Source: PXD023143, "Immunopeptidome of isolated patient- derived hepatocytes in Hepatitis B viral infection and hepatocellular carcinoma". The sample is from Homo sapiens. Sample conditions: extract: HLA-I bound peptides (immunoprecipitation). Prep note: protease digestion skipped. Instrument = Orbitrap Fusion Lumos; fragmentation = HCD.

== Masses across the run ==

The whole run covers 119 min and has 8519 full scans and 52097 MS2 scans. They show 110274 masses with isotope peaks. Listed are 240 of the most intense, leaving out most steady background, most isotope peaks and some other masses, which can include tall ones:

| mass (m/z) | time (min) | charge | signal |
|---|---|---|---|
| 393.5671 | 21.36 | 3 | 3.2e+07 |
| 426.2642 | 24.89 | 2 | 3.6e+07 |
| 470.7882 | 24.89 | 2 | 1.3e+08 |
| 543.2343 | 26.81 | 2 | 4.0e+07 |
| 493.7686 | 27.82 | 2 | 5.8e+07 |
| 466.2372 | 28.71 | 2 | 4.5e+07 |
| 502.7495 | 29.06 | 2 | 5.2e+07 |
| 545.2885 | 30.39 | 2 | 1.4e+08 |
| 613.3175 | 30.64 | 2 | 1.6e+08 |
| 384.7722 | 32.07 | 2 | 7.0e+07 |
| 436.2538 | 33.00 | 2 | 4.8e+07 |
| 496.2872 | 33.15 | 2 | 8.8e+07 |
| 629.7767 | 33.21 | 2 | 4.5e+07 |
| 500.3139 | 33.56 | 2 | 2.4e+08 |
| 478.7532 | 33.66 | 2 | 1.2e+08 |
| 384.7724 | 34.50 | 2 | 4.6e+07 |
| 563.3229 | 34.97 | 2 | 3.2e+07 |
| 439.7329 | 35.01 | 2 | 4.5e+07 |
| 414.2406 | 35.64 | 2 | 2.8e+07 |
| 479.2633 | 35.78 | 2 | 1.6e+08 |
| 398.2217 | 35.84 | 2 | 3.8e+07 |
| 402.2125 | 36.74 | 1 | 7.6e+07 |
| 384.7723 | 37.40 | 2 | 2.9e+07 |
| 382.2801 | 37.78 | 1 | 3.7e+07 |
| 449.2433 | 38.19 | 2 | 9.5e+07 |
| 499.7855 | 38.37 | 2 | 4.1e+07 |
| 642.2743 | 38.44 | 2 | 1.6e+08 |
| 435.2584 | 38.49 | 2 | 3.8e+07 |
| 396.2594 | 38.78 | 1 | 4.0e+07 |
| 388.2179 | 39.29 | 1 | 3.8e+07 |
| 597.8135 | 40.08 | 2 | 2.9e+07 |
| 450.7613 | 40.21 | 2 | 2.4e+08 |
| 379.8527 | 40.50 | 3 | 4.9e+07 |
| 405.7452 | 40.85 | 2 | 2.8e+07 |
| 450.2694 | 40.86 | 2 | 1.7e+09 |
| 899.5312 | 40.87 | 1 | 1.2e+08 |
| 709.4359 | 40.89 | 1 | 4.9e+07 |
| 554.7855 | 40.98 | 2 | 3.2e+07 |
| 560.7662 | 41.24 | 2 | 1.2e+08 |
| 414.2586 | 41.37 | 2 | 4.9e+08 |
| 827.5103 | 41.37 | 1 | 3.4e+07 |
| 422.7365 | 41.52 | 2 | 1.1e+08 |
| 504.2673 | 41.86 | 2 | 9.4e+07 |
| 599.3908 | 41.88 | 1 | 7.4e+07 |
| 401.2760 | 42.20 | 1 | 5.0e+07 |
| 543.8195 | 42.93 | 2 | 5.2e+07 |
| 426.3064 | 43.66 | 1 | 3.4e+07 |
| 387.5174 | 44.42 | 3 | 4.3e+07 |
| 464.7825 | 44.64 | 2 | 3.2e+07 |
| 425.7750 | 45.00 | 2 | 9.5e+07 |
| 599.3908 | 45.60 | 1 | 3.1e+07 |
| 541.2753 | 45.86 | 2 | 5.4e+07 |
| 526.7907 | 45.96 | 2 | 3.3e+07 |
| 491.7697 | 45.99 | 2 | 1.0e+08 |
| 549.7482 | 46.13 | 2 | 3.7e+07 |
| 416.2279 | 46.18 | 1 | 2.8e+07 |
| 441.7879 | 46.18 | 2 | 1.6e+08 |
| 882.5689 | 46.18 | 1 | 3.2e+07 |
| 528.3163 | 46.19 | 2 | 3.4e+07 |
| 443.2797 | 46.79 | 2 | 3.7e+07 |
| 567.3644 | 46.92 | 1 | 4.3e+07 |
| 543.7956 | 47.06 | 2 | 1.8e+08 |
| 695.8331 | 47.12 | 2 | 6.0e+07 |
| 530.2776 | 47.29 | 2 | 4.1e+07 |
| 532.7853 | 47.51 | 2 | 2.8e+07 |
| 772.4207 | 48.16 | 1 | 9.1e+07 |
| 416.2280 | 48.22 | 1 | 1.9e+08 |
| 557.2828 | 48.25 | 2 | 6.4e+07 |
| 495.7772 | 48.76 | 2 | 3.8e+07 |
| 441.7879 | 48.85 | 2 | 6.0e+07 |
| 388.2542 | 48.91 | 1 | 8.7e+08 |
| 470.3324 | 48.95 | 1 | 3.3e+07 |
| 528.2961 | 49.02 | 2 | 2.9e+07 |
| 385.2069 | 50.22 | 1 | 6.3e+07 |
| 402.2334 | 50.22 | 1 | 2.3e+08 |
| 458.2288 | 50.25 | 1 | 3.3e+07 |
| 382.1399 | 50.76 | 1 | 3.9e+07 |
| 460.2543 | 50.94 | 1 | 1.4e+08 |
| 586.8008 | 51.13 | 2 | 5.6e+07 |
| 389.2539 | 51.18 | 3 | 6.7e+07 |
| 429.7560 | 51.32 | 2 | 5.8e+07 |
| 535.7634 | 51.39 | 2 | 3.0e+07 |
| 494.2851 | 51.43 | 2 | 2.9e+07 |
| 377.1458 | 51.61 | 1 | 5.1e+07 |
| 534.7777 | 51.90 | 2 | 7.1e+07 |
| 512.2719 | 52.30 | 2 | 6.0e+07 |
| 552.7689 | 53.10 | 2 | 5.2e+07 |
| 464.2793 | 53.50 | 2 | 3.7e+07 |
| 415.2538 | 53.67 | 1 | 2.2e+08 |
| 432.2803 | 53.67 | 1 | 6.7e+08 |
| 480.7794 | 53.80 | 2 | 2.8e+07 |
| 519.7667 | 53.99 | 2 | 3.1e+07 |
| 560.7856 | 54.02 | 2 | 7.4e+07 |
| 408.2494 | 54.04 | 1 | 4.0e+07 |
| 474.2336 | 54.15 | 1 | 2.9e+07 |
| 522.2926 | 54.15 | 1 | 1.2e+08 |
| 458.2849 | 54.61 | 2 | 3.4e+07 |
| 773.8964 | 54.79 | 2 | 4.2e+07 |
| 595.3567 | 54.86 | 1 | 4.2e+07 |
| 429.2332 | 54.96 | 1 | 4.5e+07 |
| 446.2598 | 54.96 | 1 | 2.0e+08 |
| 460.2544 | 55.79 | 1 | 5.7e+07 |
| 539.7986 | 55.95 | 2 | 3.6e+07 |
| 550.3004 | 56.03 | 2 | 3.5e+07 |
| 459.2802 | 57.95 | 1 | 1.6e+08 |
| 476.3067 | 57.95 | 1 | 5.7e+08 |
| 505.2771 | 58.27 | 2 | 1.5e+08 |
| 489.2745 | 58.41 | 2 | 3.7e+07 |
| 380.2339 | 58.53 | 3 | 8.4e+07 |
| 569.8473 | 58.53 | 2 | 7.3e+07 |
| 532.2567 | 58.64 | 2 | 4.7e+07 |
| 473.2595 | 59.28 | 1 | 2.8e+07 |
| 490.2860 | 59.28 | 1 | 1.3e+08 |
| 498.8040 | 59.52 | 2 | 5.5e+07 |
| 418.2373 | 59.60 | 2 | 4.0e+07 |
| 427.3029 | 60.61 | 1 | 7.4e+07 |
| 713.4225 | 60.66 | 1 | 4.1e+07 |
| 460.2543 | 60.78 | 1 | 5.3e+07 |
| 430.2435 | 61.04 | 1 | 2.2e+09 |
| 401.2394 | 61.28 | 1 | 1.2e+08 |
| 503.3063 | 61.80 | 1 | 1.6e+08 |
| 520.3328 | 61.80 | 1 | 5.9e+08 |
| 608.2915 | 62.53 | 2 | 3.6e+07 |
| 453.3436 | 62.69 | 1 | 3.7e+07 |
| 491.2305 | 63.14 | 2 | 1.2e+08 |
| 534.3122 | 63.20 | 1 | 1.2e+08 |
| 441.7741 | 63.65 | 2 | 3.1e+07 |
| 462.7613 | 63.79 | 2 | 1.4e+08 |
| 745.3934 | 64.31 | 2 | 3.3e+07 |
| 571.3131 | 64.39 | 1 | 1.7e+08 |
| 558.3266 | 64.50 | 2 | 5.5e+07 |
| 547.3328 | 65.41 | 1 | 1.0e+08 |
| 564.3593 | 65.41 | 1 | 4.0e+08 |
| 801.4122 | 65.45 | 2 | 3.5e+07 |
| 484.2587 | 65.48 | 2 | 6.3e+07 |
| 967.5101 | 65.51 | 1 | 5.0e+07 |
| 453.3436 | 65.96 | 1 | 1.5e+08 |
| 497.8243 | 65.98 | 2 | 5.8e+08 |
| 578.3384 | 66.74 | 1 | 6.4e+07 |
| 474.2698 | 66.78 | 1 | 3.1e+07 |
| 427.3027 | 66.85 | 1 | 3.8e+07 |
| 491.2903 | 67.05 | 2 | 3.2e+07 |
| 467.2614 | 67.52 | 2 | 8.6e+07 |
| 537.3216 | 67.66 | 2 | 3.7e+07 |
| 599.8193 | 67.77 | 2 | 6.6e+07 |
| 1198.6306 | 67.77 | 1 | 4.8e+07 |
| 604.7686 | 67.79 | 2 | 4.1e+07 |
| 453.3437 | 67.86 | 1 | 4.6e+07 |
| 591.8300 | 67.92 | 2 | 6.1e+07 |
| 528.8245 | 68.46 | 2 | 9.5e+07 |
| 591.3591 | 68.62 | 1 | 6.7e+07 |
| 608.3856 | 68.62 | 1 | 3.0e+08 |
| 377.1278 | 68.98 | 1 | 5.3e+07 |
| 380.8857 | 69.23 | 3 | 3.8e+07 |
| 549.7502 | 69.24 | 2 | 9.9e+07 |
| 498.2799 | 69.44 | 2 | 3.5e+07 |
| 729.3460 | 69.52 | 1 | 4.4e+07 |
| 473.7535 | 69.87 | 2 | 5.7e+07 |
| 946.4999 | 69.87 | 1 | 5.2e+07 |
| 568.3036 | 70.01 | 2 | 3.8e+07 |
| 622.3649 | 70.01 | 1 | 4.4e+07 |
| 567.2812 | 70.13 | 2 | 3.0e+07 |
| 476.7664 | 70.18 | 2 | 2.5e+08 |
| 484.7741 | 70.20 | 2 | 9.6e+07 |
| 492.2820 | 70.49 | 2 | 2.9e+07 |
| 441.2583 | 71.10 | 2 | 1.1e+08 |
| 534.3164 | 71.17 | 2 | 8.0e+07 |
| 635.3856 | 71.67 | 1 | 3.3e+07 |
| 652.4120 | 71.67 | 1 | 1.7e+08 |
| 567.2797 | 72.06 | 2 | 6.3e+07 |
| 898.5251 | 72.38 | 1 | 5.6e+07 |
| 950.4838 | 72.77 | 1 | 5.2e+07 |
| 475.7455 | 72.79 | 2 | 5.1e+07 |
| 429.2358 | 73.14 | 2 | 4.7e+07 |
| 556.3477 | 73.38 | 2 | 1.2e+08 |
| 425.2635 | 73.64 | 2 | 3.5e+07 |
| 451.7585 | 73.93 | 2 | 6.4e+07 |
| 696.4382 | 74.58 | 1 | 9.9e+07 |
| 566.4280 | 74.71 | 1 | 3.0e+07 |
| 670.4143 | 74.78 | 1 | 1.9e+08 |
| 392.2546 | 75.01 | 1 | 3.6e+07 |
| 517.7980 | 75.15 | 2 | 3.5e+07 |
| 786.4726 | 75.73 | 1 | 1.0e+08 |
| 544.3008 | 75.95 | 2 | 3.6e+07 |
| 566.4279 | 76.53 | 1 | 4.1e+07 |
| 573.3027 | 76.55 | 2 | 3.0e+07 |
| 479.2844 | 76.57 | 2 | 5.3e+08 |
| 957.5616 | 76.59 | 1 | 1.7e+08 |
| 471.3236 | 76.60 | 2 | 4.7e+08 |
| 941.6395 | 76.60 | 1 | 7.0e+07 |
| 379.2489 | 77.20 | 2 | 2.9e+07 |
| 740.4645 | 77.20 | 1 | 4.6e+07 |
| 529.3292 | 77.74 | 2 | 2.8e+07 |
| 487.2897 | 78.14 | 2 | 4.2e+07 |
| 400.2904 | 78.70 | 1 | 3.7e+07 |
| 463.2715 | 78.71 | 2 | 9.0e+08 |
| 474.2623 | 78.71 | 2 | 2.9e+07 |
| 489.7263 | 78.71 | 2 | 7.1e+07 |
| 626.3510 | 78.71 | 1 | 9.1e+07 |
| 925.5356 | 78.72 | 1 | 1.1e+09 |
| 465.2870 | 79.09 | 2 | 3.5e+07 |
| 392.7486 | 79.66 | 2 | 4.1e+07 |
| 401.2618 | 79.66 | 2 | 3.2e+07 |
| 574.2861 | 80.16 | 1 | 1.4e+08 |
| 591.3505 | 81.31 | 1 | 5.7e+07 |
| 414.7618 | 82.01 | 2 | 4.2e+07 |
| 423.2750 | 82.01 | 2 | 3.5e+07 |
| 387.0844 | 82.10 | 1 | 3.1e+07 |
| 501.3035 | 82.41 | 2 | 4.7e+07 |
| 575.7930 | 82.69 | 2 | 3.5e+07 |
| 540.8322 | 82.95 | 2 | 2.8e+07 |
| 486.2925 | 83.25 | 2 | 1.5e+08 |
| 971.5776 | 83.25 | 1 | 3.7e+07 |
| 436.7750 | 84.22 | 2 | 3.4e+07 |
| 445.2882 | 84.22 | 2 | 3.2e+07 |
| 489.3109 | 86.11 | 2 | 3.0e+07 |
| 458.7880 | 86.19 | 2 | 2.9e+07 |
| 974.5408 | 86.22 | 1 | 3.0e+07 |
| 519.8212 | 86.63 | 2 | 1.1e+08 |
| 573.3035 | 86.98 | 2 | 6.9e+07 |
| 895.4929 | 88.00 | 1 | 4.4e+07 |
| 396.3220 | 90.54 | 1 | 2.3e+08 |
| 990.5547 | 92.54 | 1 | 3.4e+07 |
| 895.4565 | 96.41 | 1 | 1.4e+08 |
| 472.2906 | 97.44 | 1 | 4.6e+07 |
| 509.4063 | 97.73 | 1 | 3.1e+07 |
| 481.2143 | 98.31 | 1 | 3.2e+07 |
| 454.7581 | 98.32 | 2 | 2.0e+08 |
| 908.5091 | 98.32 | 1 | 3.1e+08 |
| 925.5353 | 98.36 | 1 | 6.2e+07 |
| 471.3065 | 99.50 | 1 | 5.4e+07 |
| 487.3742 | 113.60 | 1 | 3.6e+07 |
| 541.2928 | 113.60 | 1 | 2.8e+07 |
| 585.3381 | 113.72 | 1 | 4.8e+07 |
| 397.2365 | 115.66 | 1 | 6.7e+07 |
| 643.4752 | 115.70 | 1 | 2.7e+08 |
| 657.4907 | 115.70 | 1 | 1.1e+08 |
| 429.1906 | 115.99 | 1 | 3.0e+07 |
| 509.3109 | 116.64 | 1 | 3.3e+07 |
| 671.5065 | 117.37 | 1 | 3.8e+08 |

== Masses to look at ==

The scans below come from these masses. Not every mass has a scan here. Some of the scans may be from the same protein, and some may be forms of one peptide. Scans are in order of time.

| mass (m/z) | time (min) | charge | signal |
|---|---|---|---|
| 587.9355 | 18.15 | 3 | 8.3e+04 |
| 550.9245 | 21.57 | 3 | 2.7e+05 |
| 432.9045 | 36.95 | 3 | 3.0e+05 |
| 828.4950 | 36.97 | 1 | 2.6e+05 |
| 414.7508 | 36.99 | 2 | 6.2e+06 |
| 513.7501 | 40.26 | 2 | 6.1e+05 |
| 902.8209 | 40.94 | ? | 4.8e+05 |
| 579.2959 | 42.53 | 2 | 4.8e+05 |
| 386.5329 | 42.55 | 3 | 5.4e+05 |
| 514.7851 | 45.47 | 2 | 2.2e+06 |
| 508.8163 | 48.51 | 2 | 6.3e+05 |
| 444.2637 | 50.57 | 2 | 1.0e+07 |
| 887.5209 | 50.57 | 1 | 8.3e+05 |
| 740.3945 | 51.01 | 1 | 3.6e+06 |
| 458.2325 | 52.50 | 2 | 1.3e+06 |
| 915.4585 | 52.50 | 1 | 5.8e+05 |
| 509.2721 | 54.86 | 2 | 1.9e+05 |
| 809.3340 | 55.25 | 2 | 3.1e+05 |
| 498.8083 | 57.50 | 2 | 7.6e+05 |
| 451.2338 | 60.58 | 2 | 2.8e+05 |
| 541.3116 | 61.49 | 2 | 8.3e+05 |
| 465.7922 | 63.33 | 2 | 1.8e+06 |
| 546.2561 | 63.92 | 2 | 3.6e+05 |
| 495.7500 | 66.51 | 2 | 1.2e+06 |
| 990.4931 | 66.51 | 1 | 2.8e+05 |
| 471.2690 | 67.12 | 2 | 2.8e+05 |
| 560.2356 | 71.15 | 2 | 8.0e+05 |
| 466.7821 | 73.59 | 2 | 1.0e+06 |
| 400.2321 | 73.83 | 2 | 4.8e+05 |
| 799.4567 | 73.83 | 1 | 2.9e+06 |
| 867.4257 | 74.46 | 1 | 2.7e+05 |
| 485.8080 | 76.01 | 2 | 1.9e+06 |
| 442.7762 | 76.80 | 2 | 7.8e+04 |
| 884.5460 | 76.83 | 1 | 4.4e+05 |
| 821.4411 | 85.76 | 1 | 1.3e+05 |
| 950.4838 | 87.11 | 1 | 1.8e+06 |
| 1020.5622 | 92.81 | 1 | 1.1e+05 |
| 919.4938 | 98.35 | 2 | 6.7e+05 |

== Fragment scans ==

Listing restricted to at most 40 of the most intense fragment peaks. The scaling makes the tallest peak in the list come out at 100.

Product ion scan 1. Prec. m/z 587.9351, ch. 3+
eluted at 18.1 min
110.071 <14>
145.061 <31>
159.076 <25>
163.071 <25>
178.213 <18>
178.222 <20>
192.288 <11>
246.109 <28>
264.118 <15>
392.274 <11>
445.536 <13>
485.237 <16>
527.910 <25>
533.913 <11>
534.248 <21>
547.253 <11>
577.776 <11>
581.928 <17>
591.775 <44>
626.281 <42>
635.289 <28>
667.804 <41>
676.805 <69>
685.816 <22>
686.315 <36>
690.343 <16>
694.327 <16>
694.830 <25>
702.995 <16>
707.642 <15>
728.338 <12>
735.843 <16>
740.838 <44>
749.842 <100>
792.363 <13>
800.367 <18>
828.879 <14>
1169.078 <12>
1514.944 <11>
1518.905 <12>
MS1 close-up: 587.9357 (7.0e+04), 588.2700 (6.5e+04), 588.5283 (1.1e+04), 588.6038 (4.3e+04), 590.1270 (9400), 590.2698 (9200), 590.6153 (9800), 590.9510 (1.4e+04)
Peptide candidates: {"TTRHGHSGYGQSTQTGS": "90%"}
Fragment ions: 749.842 is b14²⁺; 676.805 is b13-H2O²⁺; 591.775 is b11²⁺; 740.838 is b14-H2O²⁺; 626.281 is b12-H2O²⁺; 686.315 is b13²⁺ isotope; 145.061 is y2-H2O; 635.289 is b12²⁺; 246.109 is y3-H2O; 163.071 is y2; 159.076 is internal TG; 685.816 is b13²⁺; 800.367 is b15²⁺; 581.928 is prec-H2O³⁺; 690.343 is b6; 264.118 is y3; 110.071 is imm(H); 828.879 is b16²⁺

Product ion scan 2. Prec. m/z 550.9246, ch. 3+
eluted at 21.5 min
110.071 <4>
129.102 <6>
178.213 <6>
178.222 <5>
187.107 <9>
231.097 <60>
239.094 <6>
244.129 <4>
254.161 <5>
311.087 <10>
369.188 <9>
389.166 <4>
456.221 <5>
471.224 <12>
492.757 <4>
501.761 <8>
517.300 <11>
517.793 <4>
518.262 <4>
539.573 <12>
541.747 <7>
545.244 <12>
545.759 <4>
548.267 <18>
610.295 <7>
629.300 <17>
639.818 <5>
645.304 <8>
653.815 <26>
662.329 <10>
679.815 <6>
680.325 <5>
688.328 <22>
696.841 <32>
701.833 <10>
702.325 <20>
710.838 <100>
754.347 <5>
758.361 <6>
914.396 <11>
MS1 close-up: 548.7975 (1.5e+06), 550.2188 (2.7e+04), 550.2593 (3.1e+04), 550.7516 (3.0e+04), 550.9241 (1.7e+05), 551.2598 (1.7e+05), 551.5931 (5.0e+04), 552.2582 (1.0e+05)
Peptide candidates: unknown

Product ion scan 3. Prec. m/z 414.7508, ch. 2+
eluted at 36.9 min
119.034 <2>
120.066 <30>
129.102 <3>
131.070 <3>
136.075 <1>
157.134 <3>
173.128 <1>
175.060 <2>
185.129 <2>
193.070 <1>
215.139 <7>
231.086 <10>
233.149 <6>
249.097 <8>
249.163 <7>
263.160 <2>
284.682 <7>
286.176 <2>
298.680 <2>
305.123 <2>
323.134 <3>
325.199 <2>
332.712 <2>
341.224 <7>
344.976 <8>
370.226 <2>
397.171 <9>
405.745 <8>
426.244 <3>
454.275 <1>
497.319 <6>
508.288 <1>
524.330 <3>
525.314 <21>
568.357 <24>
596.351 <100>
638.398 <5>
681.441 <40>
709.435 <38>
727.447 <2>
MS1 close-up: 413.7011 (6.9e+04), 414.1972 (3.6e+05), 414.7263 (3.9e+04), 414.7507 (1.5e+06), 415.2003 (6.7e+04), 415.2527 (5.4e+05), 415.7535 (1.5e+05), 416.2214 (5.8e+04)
Peptide candidates: {"APRTVALT": "99%"}
Fragment ions: 596.351 is b6; 681.441 is a7; 709.435 is b7; 120.066 is y1; 568.357 is a6; 525.314 is b5; 405.745 is prec-H2O²⁺; 215.139 is y2-H2O; 497.319 is a5; 233.149 is y2; 638.398 is internal PRTVAL; 157.134 is internal AL-CO; 426.244 is b4; 263.160 is b5²⁺; 298.680 is b6²⁺; 185.129 is internal AL; 286.176 is y3-H2O; 370.226 is y7-H2O²⁺; 325.199 is b3; 454.275 is internal PRTV; 508.288 is b5-NH3

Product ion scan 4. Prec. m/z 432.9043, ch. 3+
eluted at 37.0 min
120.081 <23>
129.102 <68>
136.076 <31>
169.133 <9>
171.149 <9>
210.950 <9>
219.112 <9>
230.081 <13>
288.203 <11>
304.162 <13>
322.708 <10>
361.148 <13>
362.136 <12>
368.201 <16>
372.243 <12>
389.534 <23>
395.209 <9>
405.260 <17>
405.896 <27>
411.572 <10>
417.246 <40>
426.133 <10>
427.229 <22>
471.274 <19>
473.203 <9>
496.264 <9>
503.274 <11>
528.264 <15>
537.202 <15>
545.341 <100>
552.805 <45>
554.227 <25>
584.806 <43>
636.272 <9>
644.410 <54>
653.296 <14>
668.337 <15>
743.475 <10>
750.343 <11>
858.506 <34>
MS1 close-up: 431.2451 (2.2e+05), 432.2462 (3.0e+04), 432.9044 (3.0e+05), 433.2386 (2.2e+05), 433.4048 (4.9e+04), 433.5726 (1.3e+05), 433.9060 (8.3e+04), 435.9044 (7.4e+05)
Peptide candidates: {"KYM[Oxidation]DVVKERI": "99%"}
Fragment ions: 545.341 is y4; 644.410 is y5; 552.805 is y9-CH4SO²⁺; 584.806 is y9²⁺; 417.246 is y3; 858.506 is y7; 136.076 is imm(Y); 554.227 is b4; 427.229 is prec-NH3³⁺; 471.274 is y8-CH4SO²⁺; 537.202 is b4-NH3; 653.296 is b5; 372.243 is y6²⁺; 362.136 is internal M[Oxidation]DV; 288.203 is y2; 503.274 is y8²⁺; 322.708 is y5²⁺; 743.475 is y6; 411.572 is prec-CH4SO³⁺; 426.133 is internal YM[Oxidation]D; 636.272 is b5-NH3

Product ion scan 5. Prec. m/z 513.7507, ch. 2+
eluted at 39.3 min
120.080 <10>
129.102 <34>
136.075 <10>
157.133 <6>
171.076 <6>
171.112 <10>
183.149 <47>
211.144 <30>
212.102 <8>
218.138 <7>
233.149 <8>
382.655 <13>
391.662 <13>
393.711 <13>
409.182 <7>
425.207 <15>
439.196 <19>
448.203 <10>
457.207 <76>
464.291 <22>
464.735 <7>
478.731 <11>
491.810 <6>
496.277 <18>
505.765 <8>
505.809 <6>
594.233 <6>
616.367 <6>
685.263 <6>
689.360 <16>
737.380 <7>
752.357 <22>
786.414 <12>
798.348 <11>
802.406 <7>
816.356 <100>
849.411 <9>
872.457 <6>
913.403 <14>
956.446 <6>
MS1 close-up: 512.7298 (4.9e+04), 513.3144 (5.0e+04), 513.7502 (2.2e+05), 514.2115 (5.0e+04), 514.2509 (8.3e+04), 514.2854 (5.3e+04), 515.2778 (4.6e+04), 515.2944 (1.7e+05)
Peptide candidates: {"LPPM[Oxidation]DHSTI": "98%"}
Fragment ions: 816.356 is y7; 457.207 is y8²⁺; 183.149 is a2; 211.144 is b2; 752.357 is y7-CH4SO; 439.196 is b8-H2O²⁺; 425.207 is y8-CH4SO²⁺; 913.403 is y8; 798.348 is y7-H2O; 448.203 is b8²⁺; 849.411 is y8-CH4SO; 233.149 is y2; 594.233 is internal PPM[Oxidation]DH; 685.263 is internal PM[Oxidation]DHST

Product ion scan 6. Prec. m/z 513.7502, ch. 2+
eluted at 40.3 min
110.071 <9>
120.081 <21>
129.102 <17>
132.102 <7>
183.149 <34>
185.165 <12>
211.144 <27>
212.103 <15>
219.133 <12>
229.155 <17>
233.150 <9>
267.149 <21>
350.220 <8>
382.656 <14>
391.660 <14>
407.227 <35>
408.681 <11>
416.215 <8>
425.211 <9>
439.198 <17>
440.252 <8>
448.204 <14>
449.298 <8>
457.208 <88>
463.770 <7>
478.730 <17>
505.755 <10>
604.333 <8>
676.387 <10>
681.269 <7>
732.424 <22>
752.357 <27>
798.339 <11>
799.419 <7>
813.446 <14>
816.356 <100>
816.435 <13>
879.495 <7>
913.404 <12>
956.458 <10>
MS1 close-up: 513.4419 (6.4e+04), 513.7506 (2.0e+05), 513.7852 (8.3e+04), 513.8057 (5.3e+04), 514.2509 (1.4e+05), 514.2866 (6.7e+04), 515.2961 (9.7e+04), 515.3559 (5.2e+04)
The same precursor as scan 5. The peaks in common include scan 5's b2, b8²⁺, y2, y7, y8 and y8²⁺.
Peptide candidates: {"LPPM[Oxidation]DHSTI": "95%"}
Fragment ions: 816.356 is y7; 457.208 is y8²⁺; 183.149 is a2; 752.357 is y7-CH4SO; 211.144 is b2; 439.198 is b8-H2O²⁺; 448.204 is b8²⁺; 913.404 is y8; 408.681 is y7²⁺; 798.339 is y7-H2O; 425.211 is y8-CH4SO²⁺; 110.071 is imm(H); 233.150 is y2; 681.269 is internal PPM[Oxidation]DHS; 132.102 is y1

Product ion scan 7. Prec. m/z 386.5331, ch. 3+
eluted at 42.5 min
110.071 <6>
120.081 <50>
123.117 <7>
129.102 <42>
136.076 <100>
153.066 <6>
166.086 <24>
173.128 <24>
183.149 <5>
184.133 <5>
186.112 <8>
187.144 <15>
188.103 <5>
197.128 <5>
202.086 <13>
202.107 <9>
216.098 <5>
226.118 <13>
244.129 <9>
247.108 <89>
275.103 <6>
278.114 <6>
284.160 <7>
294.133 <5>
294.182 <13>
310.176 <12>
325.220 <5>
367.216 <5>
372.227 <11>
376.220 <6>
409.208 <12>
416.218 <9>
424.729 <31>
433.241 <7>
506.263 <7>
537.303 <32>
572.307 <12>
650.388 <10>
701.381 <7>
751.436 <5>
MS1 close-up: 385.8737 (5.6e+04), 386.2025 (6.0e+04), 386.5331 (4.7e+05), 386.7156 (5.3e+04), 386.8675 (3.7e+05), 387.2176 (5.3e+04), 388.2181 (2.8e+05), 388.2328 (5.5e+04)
Peptide candidates: {"EYNTIKDKF": "99%"}
Fragment ions: 136.076 is imm(Y); 120.081 is imm(F); 537.303 is y4; 424.729 is y7-NH3²⁺; 166.086 is y1; 294.182 is y2; 409.208 is y3; 372.227 is internal KDK; 650.388 is y5; 244.129 is internal KD; 506.263 is y8-NH3²⁺; 433.241 is y7²⁺; 278.114 is internal YN; 275.103 is b2-H2O; 376.220 is y6²⁺; 751.436 is y6; 188.103 is internal NT-CO; 367.216 is y6-H2O²⁺; 216.098 is internal NT

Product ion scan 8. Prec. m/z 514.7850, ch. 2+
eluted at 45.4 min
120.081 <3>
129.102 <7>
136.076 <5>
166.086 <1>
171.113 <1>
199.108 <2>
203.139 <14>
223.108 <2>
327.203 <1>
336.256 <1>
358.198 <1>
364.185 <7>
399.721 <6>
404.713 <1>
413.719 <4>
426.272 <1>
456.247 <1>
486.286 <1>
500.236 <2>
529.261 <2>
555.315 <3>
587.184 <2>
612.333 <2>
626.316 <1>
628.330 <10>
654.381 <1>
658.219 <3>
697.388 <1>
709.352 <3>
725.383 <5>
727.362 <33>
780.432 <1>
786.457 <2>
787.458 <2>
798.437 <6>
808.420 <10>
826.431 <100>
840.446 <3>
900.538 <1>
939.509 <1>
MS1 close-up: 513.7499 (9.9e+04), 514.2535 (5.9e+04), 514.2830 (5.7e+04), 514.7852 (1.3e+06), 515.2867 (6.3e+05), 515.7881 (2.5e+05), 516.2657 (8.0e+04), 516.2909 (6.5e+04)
Peptide candidates: {"TPKEVGDVIA": "99%"}
Fragment ions: 826.431 is b8; 727.362 is b7; 203.139 is y2; 808.420 is b8-H2O; 364.185 is b7²⁺; 798.437 is a8; 413.719 is b8²⁺; 555.315 is b5; 709.352 is b7-H2O; 612.333 is b6; 199.108 is b2; 939.509 is b9; 456.247 is b4; 626.316 is internal PKEVGD; 171.113 is a2; 327.203 is b3; 404.713 is b8-H2O²⁺

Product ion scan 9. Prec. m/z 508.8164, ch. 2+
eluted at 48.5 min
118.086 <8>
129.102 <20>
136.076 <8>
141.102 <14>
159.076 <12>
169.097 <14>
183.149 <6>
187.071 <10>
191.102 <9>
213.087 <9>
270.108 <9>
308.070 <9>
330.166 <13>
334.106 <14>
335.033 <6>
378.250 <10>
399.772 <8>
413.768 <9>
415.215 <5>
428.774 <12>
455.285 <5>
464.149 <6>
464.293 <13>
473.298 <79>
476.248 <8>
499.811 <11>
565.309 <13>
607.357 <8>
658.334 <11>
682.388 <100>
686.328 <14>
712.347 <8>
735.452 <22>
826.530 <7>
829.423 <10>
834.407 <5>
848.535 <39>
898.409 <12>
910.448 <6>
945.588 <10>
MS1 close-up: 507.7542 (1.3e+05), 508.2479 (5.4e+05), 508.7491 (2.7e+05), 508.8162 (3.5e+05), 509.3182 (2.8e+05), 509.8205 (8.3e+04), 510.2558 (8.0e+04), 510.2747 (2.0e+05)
Peptide candidates: {"APLKRFLTA": "99%"}
Fragment ions: 473.298 is y8²⁺; 848.535 is y7; 735.452 is y6; 141.102 is a2; 169.097 is b2; 464.293 is b8²⁺; 499.811 is prec-H2O²⁺; 945.588 is y8; 191.102 is y2; 413.768 is b7²⁺; 607.357 is y5; 826.530 is b7; 455.285 is b8-H2O²⁺
Looks chimeric with: DAM[Oxidation]PRVPDV (2+), giving 118.086 is y1; 187.071 is b2; 330.166 is y3; 334.106 is b3; 682.388 is y6; 686.328 is b6; 829.423 is y7; 898.409 is b8

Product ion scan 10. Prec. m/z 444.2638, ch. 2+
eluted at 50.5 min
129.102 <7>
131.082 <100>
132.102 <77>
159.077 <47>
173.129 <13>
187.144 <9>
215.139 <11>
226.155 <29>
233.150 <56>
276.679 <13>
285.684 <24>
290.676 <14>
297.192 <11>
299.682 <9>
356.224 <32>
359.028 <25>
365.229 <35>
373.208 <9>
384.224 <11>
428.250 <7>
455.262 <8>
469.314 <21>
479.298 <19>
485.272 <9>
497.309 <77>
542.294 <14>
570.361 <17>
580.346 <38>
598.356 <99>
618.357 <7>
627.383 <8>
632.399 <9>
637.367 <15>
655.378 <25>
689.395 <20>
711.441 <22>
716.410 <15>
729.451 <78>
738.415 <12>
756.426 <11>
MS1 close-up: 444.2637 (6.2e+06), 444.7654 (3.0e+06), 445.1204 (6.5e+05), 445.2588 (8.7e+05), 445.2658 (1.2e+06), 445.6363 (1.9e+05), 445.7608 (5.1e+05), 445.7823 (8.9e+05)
Peptide candidates: {"SAPKASLTL": "99%"}
Fragment ions: 131.082 is a2; 598.356 is internal PKASLT; 729.451 is y7; 132.102 is y1; 497.309 is internal PKASL; 233.150 is y2; 159.077 is b2; 365.229 is y7²⁺; 356.224 is y7-H2O²⁺; 226.155 is internal PK; 655.378 is b7; 711.441 is y7-H2O; 637.367 is b7-H2O; 542.294 is b6; 738.415 is b8-H2O; 297.192 is internal APK; 215.139 is y2-H2O; 384.224 is b4; 756.426 is b8; 632.399 is y6; 373.208 is internal ASLT; 627.383 is a7; 455.262 is b5

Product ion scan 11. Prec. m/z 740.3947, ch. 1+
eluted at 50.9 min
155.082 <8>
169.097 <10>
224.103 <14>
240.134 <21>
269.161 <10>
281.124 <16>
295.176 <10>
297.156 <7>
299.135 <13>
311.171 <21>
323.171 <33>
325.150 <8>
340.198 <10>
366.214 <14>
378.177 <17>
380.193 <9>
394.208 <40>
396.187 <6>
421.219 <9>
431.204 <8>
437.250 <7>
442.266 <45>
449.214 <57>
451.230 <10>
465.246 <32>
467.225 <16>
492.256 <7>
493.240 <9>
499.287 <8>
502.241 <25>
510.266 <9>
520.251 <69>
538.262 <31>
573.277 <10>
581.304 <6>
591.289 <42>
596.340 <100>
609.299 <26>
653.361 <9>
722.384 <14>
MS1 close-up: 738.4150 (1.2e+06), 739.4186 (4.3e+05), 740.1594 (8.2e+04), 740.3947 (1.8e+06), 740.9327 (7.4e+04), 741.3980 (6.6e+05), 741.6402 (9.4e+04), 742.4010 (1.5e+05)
Peptide candidates: {"SGPGPAAAL": "85%", "PGSGPAAAL": "15%"}
Fragment ions under the best match: 596.340 is y7; 520.251 is b7-H2O; 449.214 is b6-H2O; 442.266 is y5; 591.289 is b8-H2O; 394.208 is internal PGPAA; 323.171 is internal PGPA; 465.246 is internal PGPAAA; 538.262 is b7; 609.299 is b8; 240.134 is internal PAA; 311.171 is internal PAAA; 378.177 is b5-H2O; 281.124 is b4-H2O; 467.225 is b6; 722.384 is prec-H2O; 299.135 is b4; 169.097 is internal PA; 510.266 is a7; 653.361 is y8; 155.082 is internal GP; 499.287 is y6; 297.156 is internal GPAA; 581.304 is a8; 396.187 is b5

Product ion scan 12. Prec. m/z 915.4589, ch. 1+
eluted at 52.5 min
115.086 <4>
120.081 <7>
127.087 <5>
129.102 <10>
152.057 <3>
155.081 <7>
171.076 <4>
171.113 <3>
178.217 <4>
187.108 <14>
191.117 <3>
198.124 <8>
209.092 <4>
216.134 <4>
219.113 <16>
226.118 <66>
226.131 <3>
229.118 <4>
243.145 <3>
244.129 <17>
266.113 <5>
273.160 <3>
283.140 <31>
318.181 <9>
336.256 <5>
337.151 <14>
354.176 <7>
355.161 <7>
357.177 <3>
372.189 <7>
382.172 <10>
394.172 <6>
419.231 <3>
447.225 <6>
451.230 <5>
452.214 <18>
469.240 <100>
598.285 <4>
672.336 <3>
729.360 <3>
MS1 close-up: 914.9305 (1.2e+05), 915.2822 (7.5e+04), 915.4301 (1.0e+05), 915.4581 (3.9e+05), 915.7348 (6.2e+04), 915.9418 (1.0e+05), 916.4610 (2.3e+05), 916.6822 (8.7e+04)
Peptide candidates: {"FAVEPQGPA": "99%"}
Fragment ions: 469.240 is y5; 226.118 is y3-H2O; 283.140 is internal PQG; 452.214 is y5-NH3; 244.129 is y3; 219.113 is b2; 187.108 is y2; 318.181 is b3; 155.081 is internal GP; 120.081 is imm(F); 355.161 is y4-NH3; 354.176 is y4-H2O; 372.189 is y4; 447.225 is b4; 127.087 is internal GP-CO; 229.118 is internal VE; 598.285 is y6; 672.336 is b6; 729.360 is b7; 419.231 is a4; 171.113 is internal AV; 191.117 is a2

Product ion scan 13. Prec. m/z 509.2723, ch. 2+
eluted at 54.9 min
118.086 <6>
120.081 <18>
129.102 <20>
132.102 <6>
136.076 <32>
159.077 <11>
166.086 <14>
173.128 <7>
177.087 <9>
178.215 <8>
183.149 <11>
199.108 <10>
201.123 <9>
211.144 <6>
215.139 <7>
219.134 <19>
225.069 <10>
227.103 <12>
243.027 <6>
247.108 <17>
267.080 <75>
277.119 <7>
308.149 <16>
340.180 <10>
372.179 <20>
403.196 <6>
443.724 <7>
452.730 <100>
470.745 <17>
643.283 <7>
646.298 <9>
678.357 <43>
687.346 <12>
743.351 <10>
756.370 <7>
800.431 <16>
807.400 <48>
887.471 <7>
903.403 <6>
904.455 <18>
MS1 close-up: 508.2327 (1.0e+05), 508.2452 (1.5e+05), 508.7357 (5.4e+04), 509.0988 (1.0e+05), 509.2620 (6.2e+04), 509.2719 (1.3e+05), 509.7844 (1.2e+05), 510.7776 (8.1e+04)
Peptide candidates: {"LPEGAFREV": "98%"}
Fragment ions: 452.730 is y8²⁺; 807.400 is y7; 678.357 is y6; 904.455 is y8; 120.081 is imm(F); 183.149 is a2; 443.724 is y8-H2O²⁺; 211.144 is b2; 118.086 is y1

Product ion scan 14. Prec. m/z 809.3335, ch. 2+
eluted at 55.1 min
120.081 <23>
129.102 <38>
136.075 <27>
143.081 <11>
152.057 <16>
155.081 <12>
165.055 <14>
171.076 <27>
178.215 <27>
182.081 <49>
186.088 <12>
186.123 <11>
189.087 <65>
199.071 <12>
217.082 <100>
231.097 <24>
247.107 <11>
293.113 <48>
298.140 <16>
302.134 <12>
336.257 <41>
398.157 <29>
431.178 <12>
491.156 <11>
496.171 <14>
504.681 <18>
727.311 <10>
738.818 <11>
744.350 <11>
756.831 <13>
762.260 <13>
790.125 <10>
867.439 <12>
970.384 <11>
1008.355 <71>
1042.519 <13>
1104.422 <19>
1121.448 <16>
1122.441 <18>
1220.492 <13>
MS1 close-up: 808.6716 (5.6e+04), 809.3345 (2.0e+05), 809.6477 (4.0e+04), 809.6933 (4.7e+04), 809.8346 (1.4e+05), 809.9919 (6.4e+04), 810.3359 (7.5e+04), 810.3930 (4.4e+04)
Peptide candidates: {"TEAESNM[Oxidation]NDLVSEY": "99%"}
Fragment ions: 1008.355 is b9; 182.081 is y1; 293.113 is y2-H2O; 398.157 is y3; 136.075 is imm(Y); 231.097 is b2; 1104.422 is b10-NH3; 1121.448 is b10; 762.260 is b7-NH3; 302.134 is b3; 431.178 is b4; 491.156 is internal NM[Oxidation]ND

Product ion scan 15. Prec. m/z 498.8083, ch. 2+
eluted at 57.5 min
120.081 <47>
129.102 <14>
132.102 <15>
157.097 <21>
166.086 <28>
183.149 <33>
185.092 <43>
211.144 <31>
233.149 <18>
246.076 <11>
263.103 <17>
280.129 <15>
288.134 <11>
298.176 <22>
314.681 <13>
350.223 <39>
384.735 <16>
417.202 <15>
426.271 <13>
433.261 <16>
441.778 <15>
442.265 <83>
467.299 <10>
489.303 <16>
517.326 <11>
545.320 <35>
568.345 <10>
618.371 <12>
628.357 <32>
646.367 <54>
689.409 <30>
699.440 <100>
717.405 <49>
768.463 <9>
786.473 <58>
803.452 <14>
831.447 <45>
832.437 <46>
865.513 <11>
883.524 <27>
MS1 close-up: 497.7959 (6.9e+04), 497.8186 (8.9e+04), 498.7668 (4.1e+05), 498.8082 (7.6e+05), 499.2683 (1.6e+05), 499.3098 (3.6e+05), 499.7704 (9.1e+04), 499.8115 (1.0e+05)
Peptide candidates: {"LPSPLKQTI": "99%"}
Fragment ions: 699.440 is y6; 442.265 is y8²⁺; 786.473 is y7; 185.092 is internal PS; 350.223 is y6²⁺; 183.149 is a2; 211.144 is b2; 883.524 is y8; 298.176 is b3; 157.097 is internal PS-CO; 233.149 is y2; 489.303 is y4; 384.735 is y7-H2O²⁺; 433.261 is b8²⁺; 132.102 is y1; 426.271 is internal SPLK; 865.513 is b8; 568.345 is internal PLKQT; 467.299 is internal PLKQ; 768.463 is y7-H2O
Looks chimeric with: RFIGATANF (2+), giving 166.086 is y1; 280.129 is y2; 545.320 is b5; 646.367 is b6; 717.405 is b7; 831.447 is b8

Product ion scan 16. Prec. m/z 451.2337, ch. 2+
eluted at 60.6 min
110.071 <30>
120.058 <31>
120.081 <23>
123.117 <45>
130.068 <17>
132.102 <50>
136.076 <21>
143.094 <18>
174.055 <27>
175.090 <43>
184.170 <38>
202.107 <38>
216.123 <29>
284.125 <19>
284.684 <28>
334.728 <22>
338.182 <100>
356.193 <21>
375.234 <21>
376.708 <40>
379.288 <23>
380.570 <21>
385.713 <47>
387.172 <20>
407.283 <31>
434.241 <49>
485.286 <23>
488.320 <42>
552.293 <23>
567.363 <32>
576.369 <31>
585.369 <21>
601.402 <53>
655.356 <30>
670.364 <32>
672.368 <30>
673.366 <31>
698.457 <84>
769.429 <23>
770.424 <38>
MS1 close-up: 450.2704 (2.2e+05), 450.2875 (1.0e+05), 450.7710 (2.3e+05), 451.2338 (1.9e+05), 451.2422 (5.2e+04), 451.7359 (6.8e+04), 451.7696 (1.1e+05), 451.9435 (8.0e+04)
Peptide candidates: {"MPAVFHTV": "90%"}
Fragment ions: 338.182 is y3-H2O; 385.713 is y7²⁺; 376.708 is y7-H2O²⁺; 770.424 is y7; 673.366 is y6; 655.356 is y6-H2O; 110.071 is imm(H); 120.081 is imm(F); 552.293 is internal PAVFH; 356.193 is y3

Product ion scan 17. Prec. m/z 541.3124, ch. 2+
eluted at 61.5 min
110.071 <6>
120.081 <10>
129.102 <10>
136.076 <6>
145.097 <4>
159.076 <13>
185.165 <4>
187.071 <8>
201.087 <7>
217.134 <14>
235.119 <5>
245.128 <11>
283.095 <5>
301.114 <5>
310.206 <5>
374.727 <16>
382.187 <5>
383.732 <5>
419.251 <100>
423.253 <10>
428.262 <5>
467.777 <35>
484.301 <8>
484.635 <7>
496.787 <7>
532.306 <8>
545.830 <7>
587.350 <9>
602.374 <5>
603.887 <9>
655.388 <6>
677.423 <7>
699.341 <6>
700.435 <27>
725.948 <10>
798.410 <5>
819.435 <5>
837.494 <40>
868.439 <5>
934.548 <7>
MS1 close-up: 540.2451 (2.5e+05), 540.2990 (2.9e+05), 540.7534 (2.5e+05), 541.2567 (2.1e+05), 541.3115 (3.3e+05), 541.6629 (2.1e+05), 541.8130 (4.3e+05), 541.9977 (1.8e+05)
Peptide candidates: {"FPHLRVLEA": "99%"}
Fragment ions: 419.251 is y7²⁺; 837.494 is y7; 467.777 is y8²⁺; 700.435 is y6; 217.134 is a2; 245.128 is b2; 120.081 is imm(F); 587.350 is y5; 532.306 is prec-H2O²⁺; 496.787 is b8²⁺; 934.548 is y8; 201.087 is y2-H2O; 110.071 is imm(H); 235.119 is internal PH; 382.187 is b3

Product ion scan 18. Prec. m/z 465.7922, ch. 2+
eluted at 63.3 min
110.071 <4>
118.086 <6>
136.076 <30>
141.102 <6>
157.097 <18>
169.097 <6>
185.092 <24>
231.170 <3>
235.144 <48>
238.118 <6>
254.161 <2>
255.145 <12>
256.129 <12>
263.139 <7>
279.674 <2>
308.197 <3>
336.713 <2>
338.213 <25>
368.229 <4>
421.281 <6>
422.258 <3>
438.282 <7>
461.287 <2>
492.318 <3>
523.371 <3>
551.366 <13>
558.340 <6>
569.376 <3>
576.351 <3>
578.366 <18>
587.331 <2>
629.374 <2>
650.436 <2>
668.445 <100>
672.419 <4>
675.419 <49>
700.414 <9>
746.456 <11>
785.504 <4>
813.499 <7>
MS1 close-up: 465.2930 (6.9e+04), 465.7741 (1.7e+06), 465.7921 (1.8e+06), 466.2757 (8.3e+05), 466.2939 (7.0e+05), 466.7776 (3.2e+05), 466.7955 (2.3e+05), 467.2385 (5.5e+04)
Peptide candidates: {"YVPRAILV": "98%"}
Fragment ions: 668.445 is y6; 235.144 is a2; 136.076 is imm(Y); 551.366 is internal PRAIL; 700.414 is b6; 263.139 is b2; 438.282 is internal PRAI; 813.499 is b7; 118.086 is y1; 672.419 is a6; 785.504 is a7; 231.170 is y2; 254.161 is internal PR; 587.331 is b5

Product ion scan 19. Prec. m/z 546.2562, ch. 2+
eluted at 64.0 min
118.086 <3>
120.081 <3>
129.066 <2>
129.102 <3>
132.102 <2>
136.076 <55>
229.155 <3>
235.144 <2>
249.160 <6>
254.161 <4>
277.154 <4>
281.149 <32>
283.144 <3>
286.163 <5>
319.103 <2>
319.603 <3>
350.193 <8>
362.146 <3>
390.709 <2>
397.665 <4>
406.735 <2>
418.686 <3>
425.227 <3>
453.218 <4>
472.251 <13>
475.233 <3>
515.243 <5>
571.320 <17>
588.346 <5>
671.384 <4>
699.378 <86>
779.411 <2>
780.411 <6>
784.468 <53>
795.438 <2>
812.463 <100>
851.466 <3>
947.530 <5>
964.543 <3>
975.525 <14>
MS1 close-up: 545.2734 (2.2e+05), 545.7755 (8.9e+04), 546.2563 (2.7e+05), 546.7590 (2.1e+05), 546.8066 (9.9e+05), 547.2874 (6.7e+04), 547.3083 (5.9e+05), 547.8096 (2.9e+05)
Peptide candidates: no reliable match
Some peaks fit a peptide that may have been co-isolated: RLSDVQIYV (2+), giving 118.086 is y1; 281.149 is y2; 472.251 is b4; 571.320 is b5; 699.378 is b6; 812.463 is b7; 975.525 is b8

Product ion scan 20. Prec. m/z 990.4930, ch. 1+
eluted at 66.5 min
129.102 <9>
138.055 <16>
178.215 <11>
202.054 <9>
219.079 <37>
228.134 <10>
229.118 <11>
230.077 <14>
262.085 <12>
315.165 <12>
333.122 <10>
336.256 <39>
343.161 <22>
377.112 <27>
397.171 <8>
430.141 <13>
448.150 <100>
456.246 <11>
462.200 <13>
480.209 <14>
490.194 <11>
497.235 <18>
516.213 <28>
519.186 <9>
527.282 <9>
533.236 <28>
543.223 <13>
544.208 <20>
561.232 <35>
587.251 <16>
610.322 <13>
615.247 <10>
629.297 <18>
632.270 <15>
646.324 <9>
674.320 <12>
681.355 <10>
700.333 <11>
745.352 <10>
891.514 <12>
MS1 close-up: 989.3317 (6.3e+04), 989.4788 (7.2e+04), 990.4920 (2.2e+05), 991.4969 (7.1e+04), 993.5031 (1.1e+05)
Peptide candidates: {"AM[Oxidation]NDILAQV": "99%"}
Fragment ions: 448.150 is b4; 219.079 is b2; 561.232 is b5; 533.236 is a5; 377.112 is internal M[Oxidation]ND; 343.161 is internal NDI; 544.208 is b5-NH3; 497.235 is b5-CH4SO; 610.322 is b6-CH4SO; 430.141 is b4-H2O; 543.223 is b5-H2O; 674.320 is b6; 490.194 is internal M[Oxidation]NDI; 456.246 is internal NDIL; 681.355 is b7-CH4SO; 228.134 is y2-H2O; 333.122 is b3; 745.352 is b7; 646.324 is a6

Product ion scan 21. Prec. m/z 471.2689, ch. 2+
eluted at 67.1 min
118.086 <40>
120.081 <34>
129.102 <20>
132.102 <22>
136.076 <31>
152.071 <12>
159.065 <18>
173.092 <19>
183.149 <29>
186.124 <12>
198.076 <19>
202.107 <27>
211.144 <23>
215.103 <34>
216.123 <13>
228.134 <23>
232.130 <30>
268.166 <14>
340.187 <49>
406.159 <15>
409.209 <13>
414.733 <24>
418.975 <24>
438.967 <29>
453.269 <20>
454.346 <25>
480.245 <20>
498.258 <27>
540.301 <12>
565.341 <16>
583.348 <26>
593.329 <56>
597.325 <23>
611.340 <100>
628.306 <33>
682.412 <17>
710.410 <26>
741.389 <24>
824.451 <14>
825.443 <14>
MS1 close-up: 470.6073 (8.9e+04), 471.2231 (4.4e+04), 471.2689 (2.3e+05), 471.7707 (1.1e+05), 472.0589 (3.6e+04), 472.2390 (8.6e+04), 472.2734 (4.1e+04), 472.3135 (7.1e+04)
Peptide candidates: {"LPIESAVNV": "98%"}
Fragment ions: 611.340 is b6; 593.329 is b6-H2O; 340.187 is internal PIE; 118.086 is y1; 215.103 is y2-NH3; 232.130 is y2; 183.149 is a2; 498.258 is internal PIESA; 710.410 is b7; 583.348 is a6; 211.144 is b2; 597.325 is internal PIESAV; 453.269 is b4; 682.412 is a7; 824.451 is b8; 540.301 is b5

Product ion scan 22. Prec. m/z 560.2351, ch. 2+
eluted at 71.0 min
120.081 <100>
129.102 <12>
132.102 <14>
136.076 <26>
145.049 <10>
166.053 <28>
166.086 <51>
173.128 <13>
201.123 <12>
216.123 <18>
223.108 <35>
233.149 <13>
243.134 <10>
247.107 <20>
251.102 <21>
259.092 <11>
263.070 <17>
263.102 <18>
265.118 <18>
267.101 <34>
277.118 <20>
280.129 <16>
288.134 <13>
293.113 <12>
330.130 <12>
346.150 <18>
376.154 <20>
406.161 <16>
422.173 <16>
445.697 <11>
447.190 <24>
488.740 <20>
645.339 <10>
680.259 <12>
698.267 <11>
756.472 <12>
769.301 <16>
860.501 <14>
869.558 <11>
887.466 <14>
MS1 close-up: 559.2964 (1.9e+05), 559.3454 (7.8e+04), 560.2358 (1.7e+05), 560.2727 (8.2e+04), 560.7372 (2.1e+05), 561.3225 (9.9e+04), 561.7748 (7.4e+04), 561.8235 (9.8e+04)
Peptide candidates: {"EYFEEAANF": "99%"}
Fragment ions: 120.081 is imm(F); 166.086 is y1; 136.076 is imm(Y); 265.118 is a2; 263.102 is y2-NH3; 406.161 is internal FEE; 280.129 is y2; 422.173 is b3-H2O; 769.301 is b6; 330.130 is internal EEA; 293.113 is b2; 680.259 is b5-H2O; 698.267 is b5

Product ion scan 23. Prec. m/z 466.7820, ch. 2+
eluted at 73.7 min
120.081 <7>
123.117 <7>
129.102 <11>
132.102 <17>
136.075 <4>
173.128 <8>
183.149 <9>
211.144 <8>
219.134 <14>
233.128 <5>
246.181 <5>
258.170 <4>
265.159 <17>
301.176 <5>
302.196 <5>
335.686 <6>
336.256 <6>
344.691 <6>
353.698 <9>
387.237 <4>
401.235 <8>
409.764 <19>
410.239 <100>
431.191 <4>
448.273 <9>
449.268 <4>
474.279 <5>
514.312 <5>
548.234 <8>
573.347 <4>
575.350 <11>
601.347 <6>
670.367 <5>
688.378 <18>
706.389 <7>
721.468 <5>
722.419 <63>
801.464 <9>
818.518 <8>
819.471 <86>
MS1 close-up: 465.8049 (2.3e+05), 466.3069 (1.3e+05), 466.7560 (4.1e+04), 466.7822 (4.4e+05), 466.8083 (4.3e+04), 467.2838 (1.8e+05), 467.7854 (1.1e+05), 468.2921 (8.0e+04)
Peptide candidates: {"LPFRLSSI": "90%"}
Fragment ions: 410.239 is y7²⁺; 819.471 is y7; 722.419 is y6; 688.378 is internal PFRLSS; 132.102 is y1; 219.134 is y2; 575.350 is y5; 183.149 is a2; 801.464 is b7; 211.144 is b2; 401.235 is b7²⁺; 120.081 is imm(F); 601.347 is internal PFRLS; 514.312 is b4

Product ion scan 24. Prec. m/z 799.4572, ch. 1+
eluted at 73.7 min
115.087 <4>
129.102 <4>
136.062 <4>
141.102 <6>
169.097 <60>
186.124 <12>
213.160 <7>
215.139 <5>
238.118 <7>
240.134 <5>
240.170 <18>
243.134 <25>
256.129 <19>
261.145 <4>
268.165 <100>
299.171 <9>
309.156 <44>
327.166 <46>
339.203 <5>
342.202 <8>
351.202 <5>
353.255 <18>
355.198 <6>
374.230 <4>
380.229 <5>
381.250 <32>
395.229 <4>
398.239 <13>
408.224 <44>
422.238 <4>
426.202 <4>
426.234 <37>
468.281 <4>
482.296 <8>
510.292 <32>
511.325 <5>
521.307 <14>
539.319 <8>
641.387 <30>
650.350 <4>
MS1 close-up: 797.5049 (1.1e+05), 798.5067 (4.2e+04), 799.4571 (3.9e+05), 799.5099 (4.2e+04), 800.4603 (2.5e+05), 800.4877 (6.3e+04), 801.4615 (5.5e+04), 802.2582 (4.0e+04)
Peptide candidates: {"SAPAVLEI": "99%"}
Fragment ions: 268.165 is internal PAV; 327.166 is b4; 309.156 is b4-H2O; 408.224 is b5-H2O; 426.234 is b5; 381.250 is internal PAVL; 510.292 is internal PAVLE; 641.387 is y6; 243.134 is y2-H2O; 256.129 is b3; 521.307 is b6-H2O; 398.239 is a5; 299.171 is a4; 342.202 is internal VLE; 539.319 is b6; 511.325 is a6; 339.203 is internal APAV; 240.134 is internal APA; 374.230 is y3; 261.145 is y2; 650.350 is b7-H2O

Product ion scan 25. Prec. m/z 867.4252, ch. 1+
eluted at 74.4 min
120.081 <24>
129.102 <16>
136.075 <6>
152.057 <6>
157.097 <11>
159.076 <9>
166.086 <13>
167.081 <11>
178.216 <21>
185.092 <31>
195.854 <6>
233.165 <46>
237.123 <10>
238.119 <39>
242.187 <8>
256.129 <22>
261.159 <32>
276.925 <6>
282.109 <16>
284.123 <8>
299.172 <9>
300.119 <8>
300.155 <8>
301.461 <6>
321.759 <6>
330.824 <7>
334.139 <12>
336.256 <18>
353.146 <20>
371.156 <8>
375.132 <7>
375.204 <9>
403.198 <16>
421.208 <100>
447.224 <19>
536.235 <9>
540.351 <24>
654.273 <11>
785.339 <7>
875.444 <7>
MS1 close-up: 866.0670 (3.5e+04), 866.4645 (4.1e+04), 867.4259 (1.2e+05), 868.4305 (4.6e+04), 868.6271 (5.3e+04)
Peptide candidates: {"FLADPSAF": "90%"}
Fragment ions: 421.208 is y4; 233.165 is a2; 238.119 is internal PSA-H2O; 261.159 is b2; 185.092 is internal PS; 120.081 is imm(F); 256.129 is internal PSA; 447.224 is b4; 282.109 is internal DPS-H2O; 403.198 is y4-H2O; 166.086 is y1; 157.097 is internal PS-CO; 167.081 is internal PS-H2O; 237.123 is y2; 536.235 is y5; 159.076 is internal SA; 300.155 is internal LAD; 284.123 is internal ADP; 300.119 is internal DPS; 371.156 is internal ADPS

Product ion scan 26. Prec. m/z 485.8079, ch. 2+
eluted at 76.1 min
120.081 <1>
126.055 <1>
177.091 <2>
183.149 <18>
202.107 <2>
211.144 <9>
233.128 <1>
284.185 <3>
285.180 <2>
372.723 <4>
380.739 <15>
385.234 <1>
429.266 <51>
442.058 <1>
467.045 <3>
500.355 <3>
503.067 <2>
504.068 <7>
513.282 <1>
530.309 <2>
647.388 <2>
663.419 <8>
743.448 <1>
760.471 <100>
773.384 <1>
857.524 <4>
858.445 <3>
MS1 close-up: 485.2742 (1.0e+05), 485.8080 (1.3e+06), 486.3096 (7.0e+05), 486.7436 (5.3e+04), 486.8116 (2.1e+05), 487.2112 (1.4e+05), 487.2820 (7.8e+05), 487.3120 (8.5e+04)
Peptide candidates: {"LPPYLRVI": "99%"}
Fragment ions: 760.471 is y6; 429.266 is y7²⁺; 183.149 is a2; 380.739 is y6²⁺; 211.144 is b2; 663.419 is y5; 857.524 is y7; 500.355 is y4; 530.309 is internal PYLR; 743.448 is y6-NH3

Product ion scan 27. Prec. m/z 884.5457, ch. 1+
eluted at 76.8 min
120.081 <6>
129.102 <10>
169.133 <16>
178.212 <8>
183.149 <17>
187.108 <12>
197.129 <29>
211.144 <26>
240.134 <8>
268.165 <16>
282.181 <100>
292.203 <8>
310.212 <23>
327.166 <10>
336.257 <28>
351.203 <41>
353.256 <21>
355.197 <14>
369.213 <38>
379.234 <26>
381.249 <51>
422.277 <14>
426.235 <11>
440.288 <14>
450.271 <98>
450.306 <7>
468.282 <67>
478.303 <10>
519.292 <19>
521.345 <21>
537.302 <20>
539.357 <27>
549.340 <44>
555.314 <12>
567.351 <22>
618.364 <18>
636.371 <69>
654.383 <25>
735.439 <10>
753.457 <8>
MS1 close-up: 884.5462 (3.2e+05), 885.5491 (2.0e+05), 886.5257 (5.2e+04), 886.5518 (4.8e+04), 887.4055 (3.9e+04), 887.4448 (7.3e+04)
Peptide candidates: {"VPLASVSVI": "95%"}
Fragment ions: 282.181 is internal PLA; 450.271 is b5-H2O; 636.371 is b7-H2O; 468.282 is b5; 381.249 is b4; 549.340 is b6-H2O; 369.213 is internal PLAS; 197.129 is b2; 539.357 is a6; 211.144 is internal PL; 654.383 is b7; 310.212 is b3; 567.351 is b6; 353.256 is a4; 183.149 is internal PL-CO; 169.133 is a2; 440.288 is a5; 187.108 is internal SV; 555.314 is internal PLASVS; 735.439 is b8-H2O; 753.457 is b8

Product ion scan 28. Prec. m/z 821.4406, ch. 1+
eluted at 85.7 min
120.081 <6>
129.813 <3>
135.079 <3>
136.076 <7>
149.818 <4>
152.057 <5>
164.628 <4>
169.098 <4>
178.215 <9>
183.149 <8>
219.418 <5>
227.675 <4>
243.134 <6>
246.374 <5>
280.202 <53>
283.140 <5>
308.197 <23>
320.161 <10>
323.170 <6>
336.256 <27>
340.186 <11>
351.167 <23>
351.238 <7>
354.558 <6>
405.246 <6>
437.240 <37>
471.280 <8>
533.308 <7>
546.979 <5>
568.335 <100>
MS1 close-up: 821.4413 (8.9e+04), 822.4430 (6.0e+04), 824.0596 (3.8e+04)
Peptide candidates: {"[Gln->pyro-Glu]-QAAPPIEL": "70%", "none of these": "30%"}
Fragment ions: 568.335 is y5; 437.240 is internal PPIE; 351.167 is b4; 308.197 is internal PPI; 340.186 is internal PIE; 471.280 is y4; 323.170 is a4; 243.134 is y2-H2O

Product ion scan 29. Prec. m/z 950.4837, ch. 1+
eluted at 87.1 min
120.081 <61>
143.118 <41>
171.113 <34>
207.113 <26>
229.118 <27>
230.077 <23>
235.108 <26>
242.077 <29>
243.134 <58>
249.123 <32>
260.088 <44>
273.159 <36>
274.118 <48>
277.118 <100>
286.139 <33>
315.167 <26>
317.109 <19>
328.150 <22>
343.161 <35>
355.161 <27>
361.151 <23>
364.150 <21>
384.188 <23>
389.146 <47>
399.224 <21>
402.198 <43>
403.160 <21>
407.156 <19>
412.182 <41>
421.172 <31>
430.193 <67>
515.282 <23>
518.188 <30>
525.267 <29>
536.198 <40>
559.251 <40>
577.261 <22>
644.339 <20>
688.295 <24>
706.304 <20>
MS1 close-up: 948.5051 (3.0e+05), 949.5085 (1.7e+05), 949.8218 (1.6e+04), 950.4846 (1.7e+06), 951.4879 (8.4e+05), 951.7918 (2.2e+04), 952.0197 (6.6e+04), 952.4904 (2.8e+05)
Peptide candidates: {"DLNSFIEI": "80%", "none of these": "20%"}
Fragment ions: 430.193 is b4; 120.081 is imm(F); 243.134 is y2-H2O; 402.198 is a4; 412.182 is b4-H2O; 559.251 is b5-H2O; 343.161 is b3; 229.118 is b2; 315.167 is a3; 577.261 is b5

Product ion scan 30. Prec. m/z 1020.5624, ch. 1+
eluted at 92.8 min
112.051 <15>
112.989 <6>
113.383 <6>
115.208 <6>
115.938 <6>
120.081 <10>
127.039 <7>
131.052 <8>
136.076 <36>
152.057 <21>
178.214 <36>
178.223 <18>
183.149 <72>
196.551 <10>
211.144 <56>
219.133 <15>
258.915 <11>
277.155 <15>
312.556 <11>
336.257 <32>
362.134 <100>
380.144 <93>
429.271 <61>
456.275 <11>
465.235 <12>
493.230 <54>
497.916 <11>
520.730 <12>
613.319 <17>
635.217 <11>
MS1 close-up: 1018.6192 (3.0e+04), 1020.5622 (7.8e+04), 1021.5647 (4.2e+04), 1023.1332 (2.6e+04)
Peptide candidates: {"DTYLVPISI": "90%"}
Fragment ions: 380.144 is b3; 429.271 is y4; 493.230 is b4; 136.076 is imm(Y); 219.133 is y2; 465.235 is a4

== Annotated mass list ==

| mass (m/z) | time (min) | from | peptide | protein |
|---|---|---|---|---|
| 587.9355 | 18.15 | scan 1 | TTRHGHSGYGQSTQTGS | FLG2, a contaminant |
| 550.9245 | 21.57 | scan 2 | unassigned | - |
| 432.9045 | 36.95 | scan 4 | KYM[Oxidation]DVVKERI | DDX24 |
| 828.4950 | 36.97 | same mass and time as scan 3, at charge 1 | APRTVALT | HLA-DPB1 |
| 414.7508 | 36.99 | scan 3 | APRTVALT | HLA-DPB1 |
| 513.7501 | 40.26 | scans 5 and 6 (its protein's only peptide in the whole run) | LPPM[Oxidation]DHSTI | CNN2 (rests on one peptide) |
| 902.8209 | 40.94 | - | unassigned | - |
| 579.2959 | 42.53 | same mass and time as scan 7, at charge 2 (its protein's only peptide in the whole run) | EYNTIKDKF | PARP15 (rests on one peptide) |
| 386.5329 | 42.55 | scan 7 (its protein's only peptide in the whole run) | EYNTIKDKF | PARP15 (rests on one peptide) |
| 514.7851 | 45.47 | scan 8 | TPKEVGDVIA | GRAMD1A |
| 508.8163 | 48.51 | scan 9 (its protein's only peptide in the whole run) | APLKRFLTA | VAV3 (rests on one peptide) |
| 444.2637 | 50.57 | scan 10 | SAPKASLTL | BAAT |
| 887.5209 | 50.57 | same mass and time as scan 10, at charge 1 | SAPKASLTL | BAAT |
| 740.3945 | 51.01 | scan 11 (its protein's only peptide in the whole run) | SGPGPAAAL | HIC1 (rests on one peptide) |
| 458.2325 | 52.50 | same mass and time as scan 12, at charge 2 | FAVEPQGPA | NUP35 |
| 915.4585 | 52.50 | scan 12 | FAVEPQGPA | NUP35 |
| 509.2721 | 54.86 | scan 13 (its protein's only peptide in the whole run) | LPEGAFREV | ISLR (rests on one peptide) |
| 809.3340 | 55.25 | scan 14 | TEAESNM[Oxidation]NDLVSEY | TUBB (or a close relative) |
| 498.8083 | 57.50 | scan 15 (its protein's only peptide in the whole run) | LPSPLKQTI | IGHM (or a close relative) (rests on one peptide) |
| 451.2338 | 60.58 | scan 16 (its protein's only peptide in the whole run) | MPAVFHTV | RB1CC1 (rests on one peptide) |
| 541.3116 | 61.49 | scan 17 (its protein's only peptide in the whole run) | FPHLRVLEA | PAOX (rests on one peptide) |
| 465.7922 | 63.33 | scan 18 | YVPRAILV | TUBB (or a close relative) |
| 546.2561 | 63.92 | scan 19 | unassigned | - |
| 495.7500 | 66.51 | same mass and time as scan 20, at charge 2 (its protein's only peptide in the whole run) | AM[Oxidation]NDILAQV | AP1G1 (rests on one peptide) |
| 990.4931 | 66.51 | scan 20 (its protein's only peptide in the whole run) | AM[Oxidation]NDILAQV | AP1G1 (rests on one peptide) |
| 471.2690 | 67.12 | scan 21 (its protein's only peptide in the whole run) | LPIESAVNV | TBC1D8B (rests on one peptide) |
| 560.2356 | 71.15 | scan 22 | EYFEEAANF | BAAT |
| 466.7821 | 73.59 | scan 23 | LPFRLSSI | G6PC1 |
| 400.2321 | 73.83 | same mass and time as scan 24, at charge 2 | SAPAVLEI | AZIN1 |
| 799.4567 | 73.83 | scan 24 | SAPAVLEI | AZIN1 |
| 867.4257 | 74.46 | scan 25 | FLADPSAF | RPLP0P6 (or a close relative) |
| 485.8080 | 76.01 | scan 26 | LPPYLRVI | NAMPT |
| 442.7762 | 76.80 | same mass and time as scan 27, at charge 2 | VPLASVSVI | G6PC1 |
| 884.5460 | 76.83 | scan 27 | VPLASVSVI | G6PC1 |
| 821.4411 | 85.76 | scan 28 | [Gln->pyro-Glu]-QAAPPIEL (uncertain) | PRPF40A, if the peptide is right |
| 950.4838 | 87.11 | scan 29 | DLNSFIEI (uncertain) | - |
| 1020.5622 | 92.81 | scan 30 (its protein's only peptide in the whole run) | DTYLVPISI | GNPAT (rests on one peptide) |
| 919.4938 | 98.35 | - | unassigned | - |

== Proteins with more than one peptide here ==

- Scans 10 and 22: 2 peptides of Bile acid-CoA:amino acid N-acyltransferase (BAAT, Q14032). These scans cover residues 120-128 and 209-217 of its 418 residues.
- Scans 14 and 18: 2 peptides of Tubulin beta chain (TUBB, P07437). These scans cover residues 59-66 and 409-422 of its 444 residues. Each could also come from a close relative.
- Scans 23 and 27: 2 peptides of Glucose-6-phosphatase catalytic subunit 1 (G6PC1, P35575). These scans cover residues 292-299 and 333-341 of its 357 residues.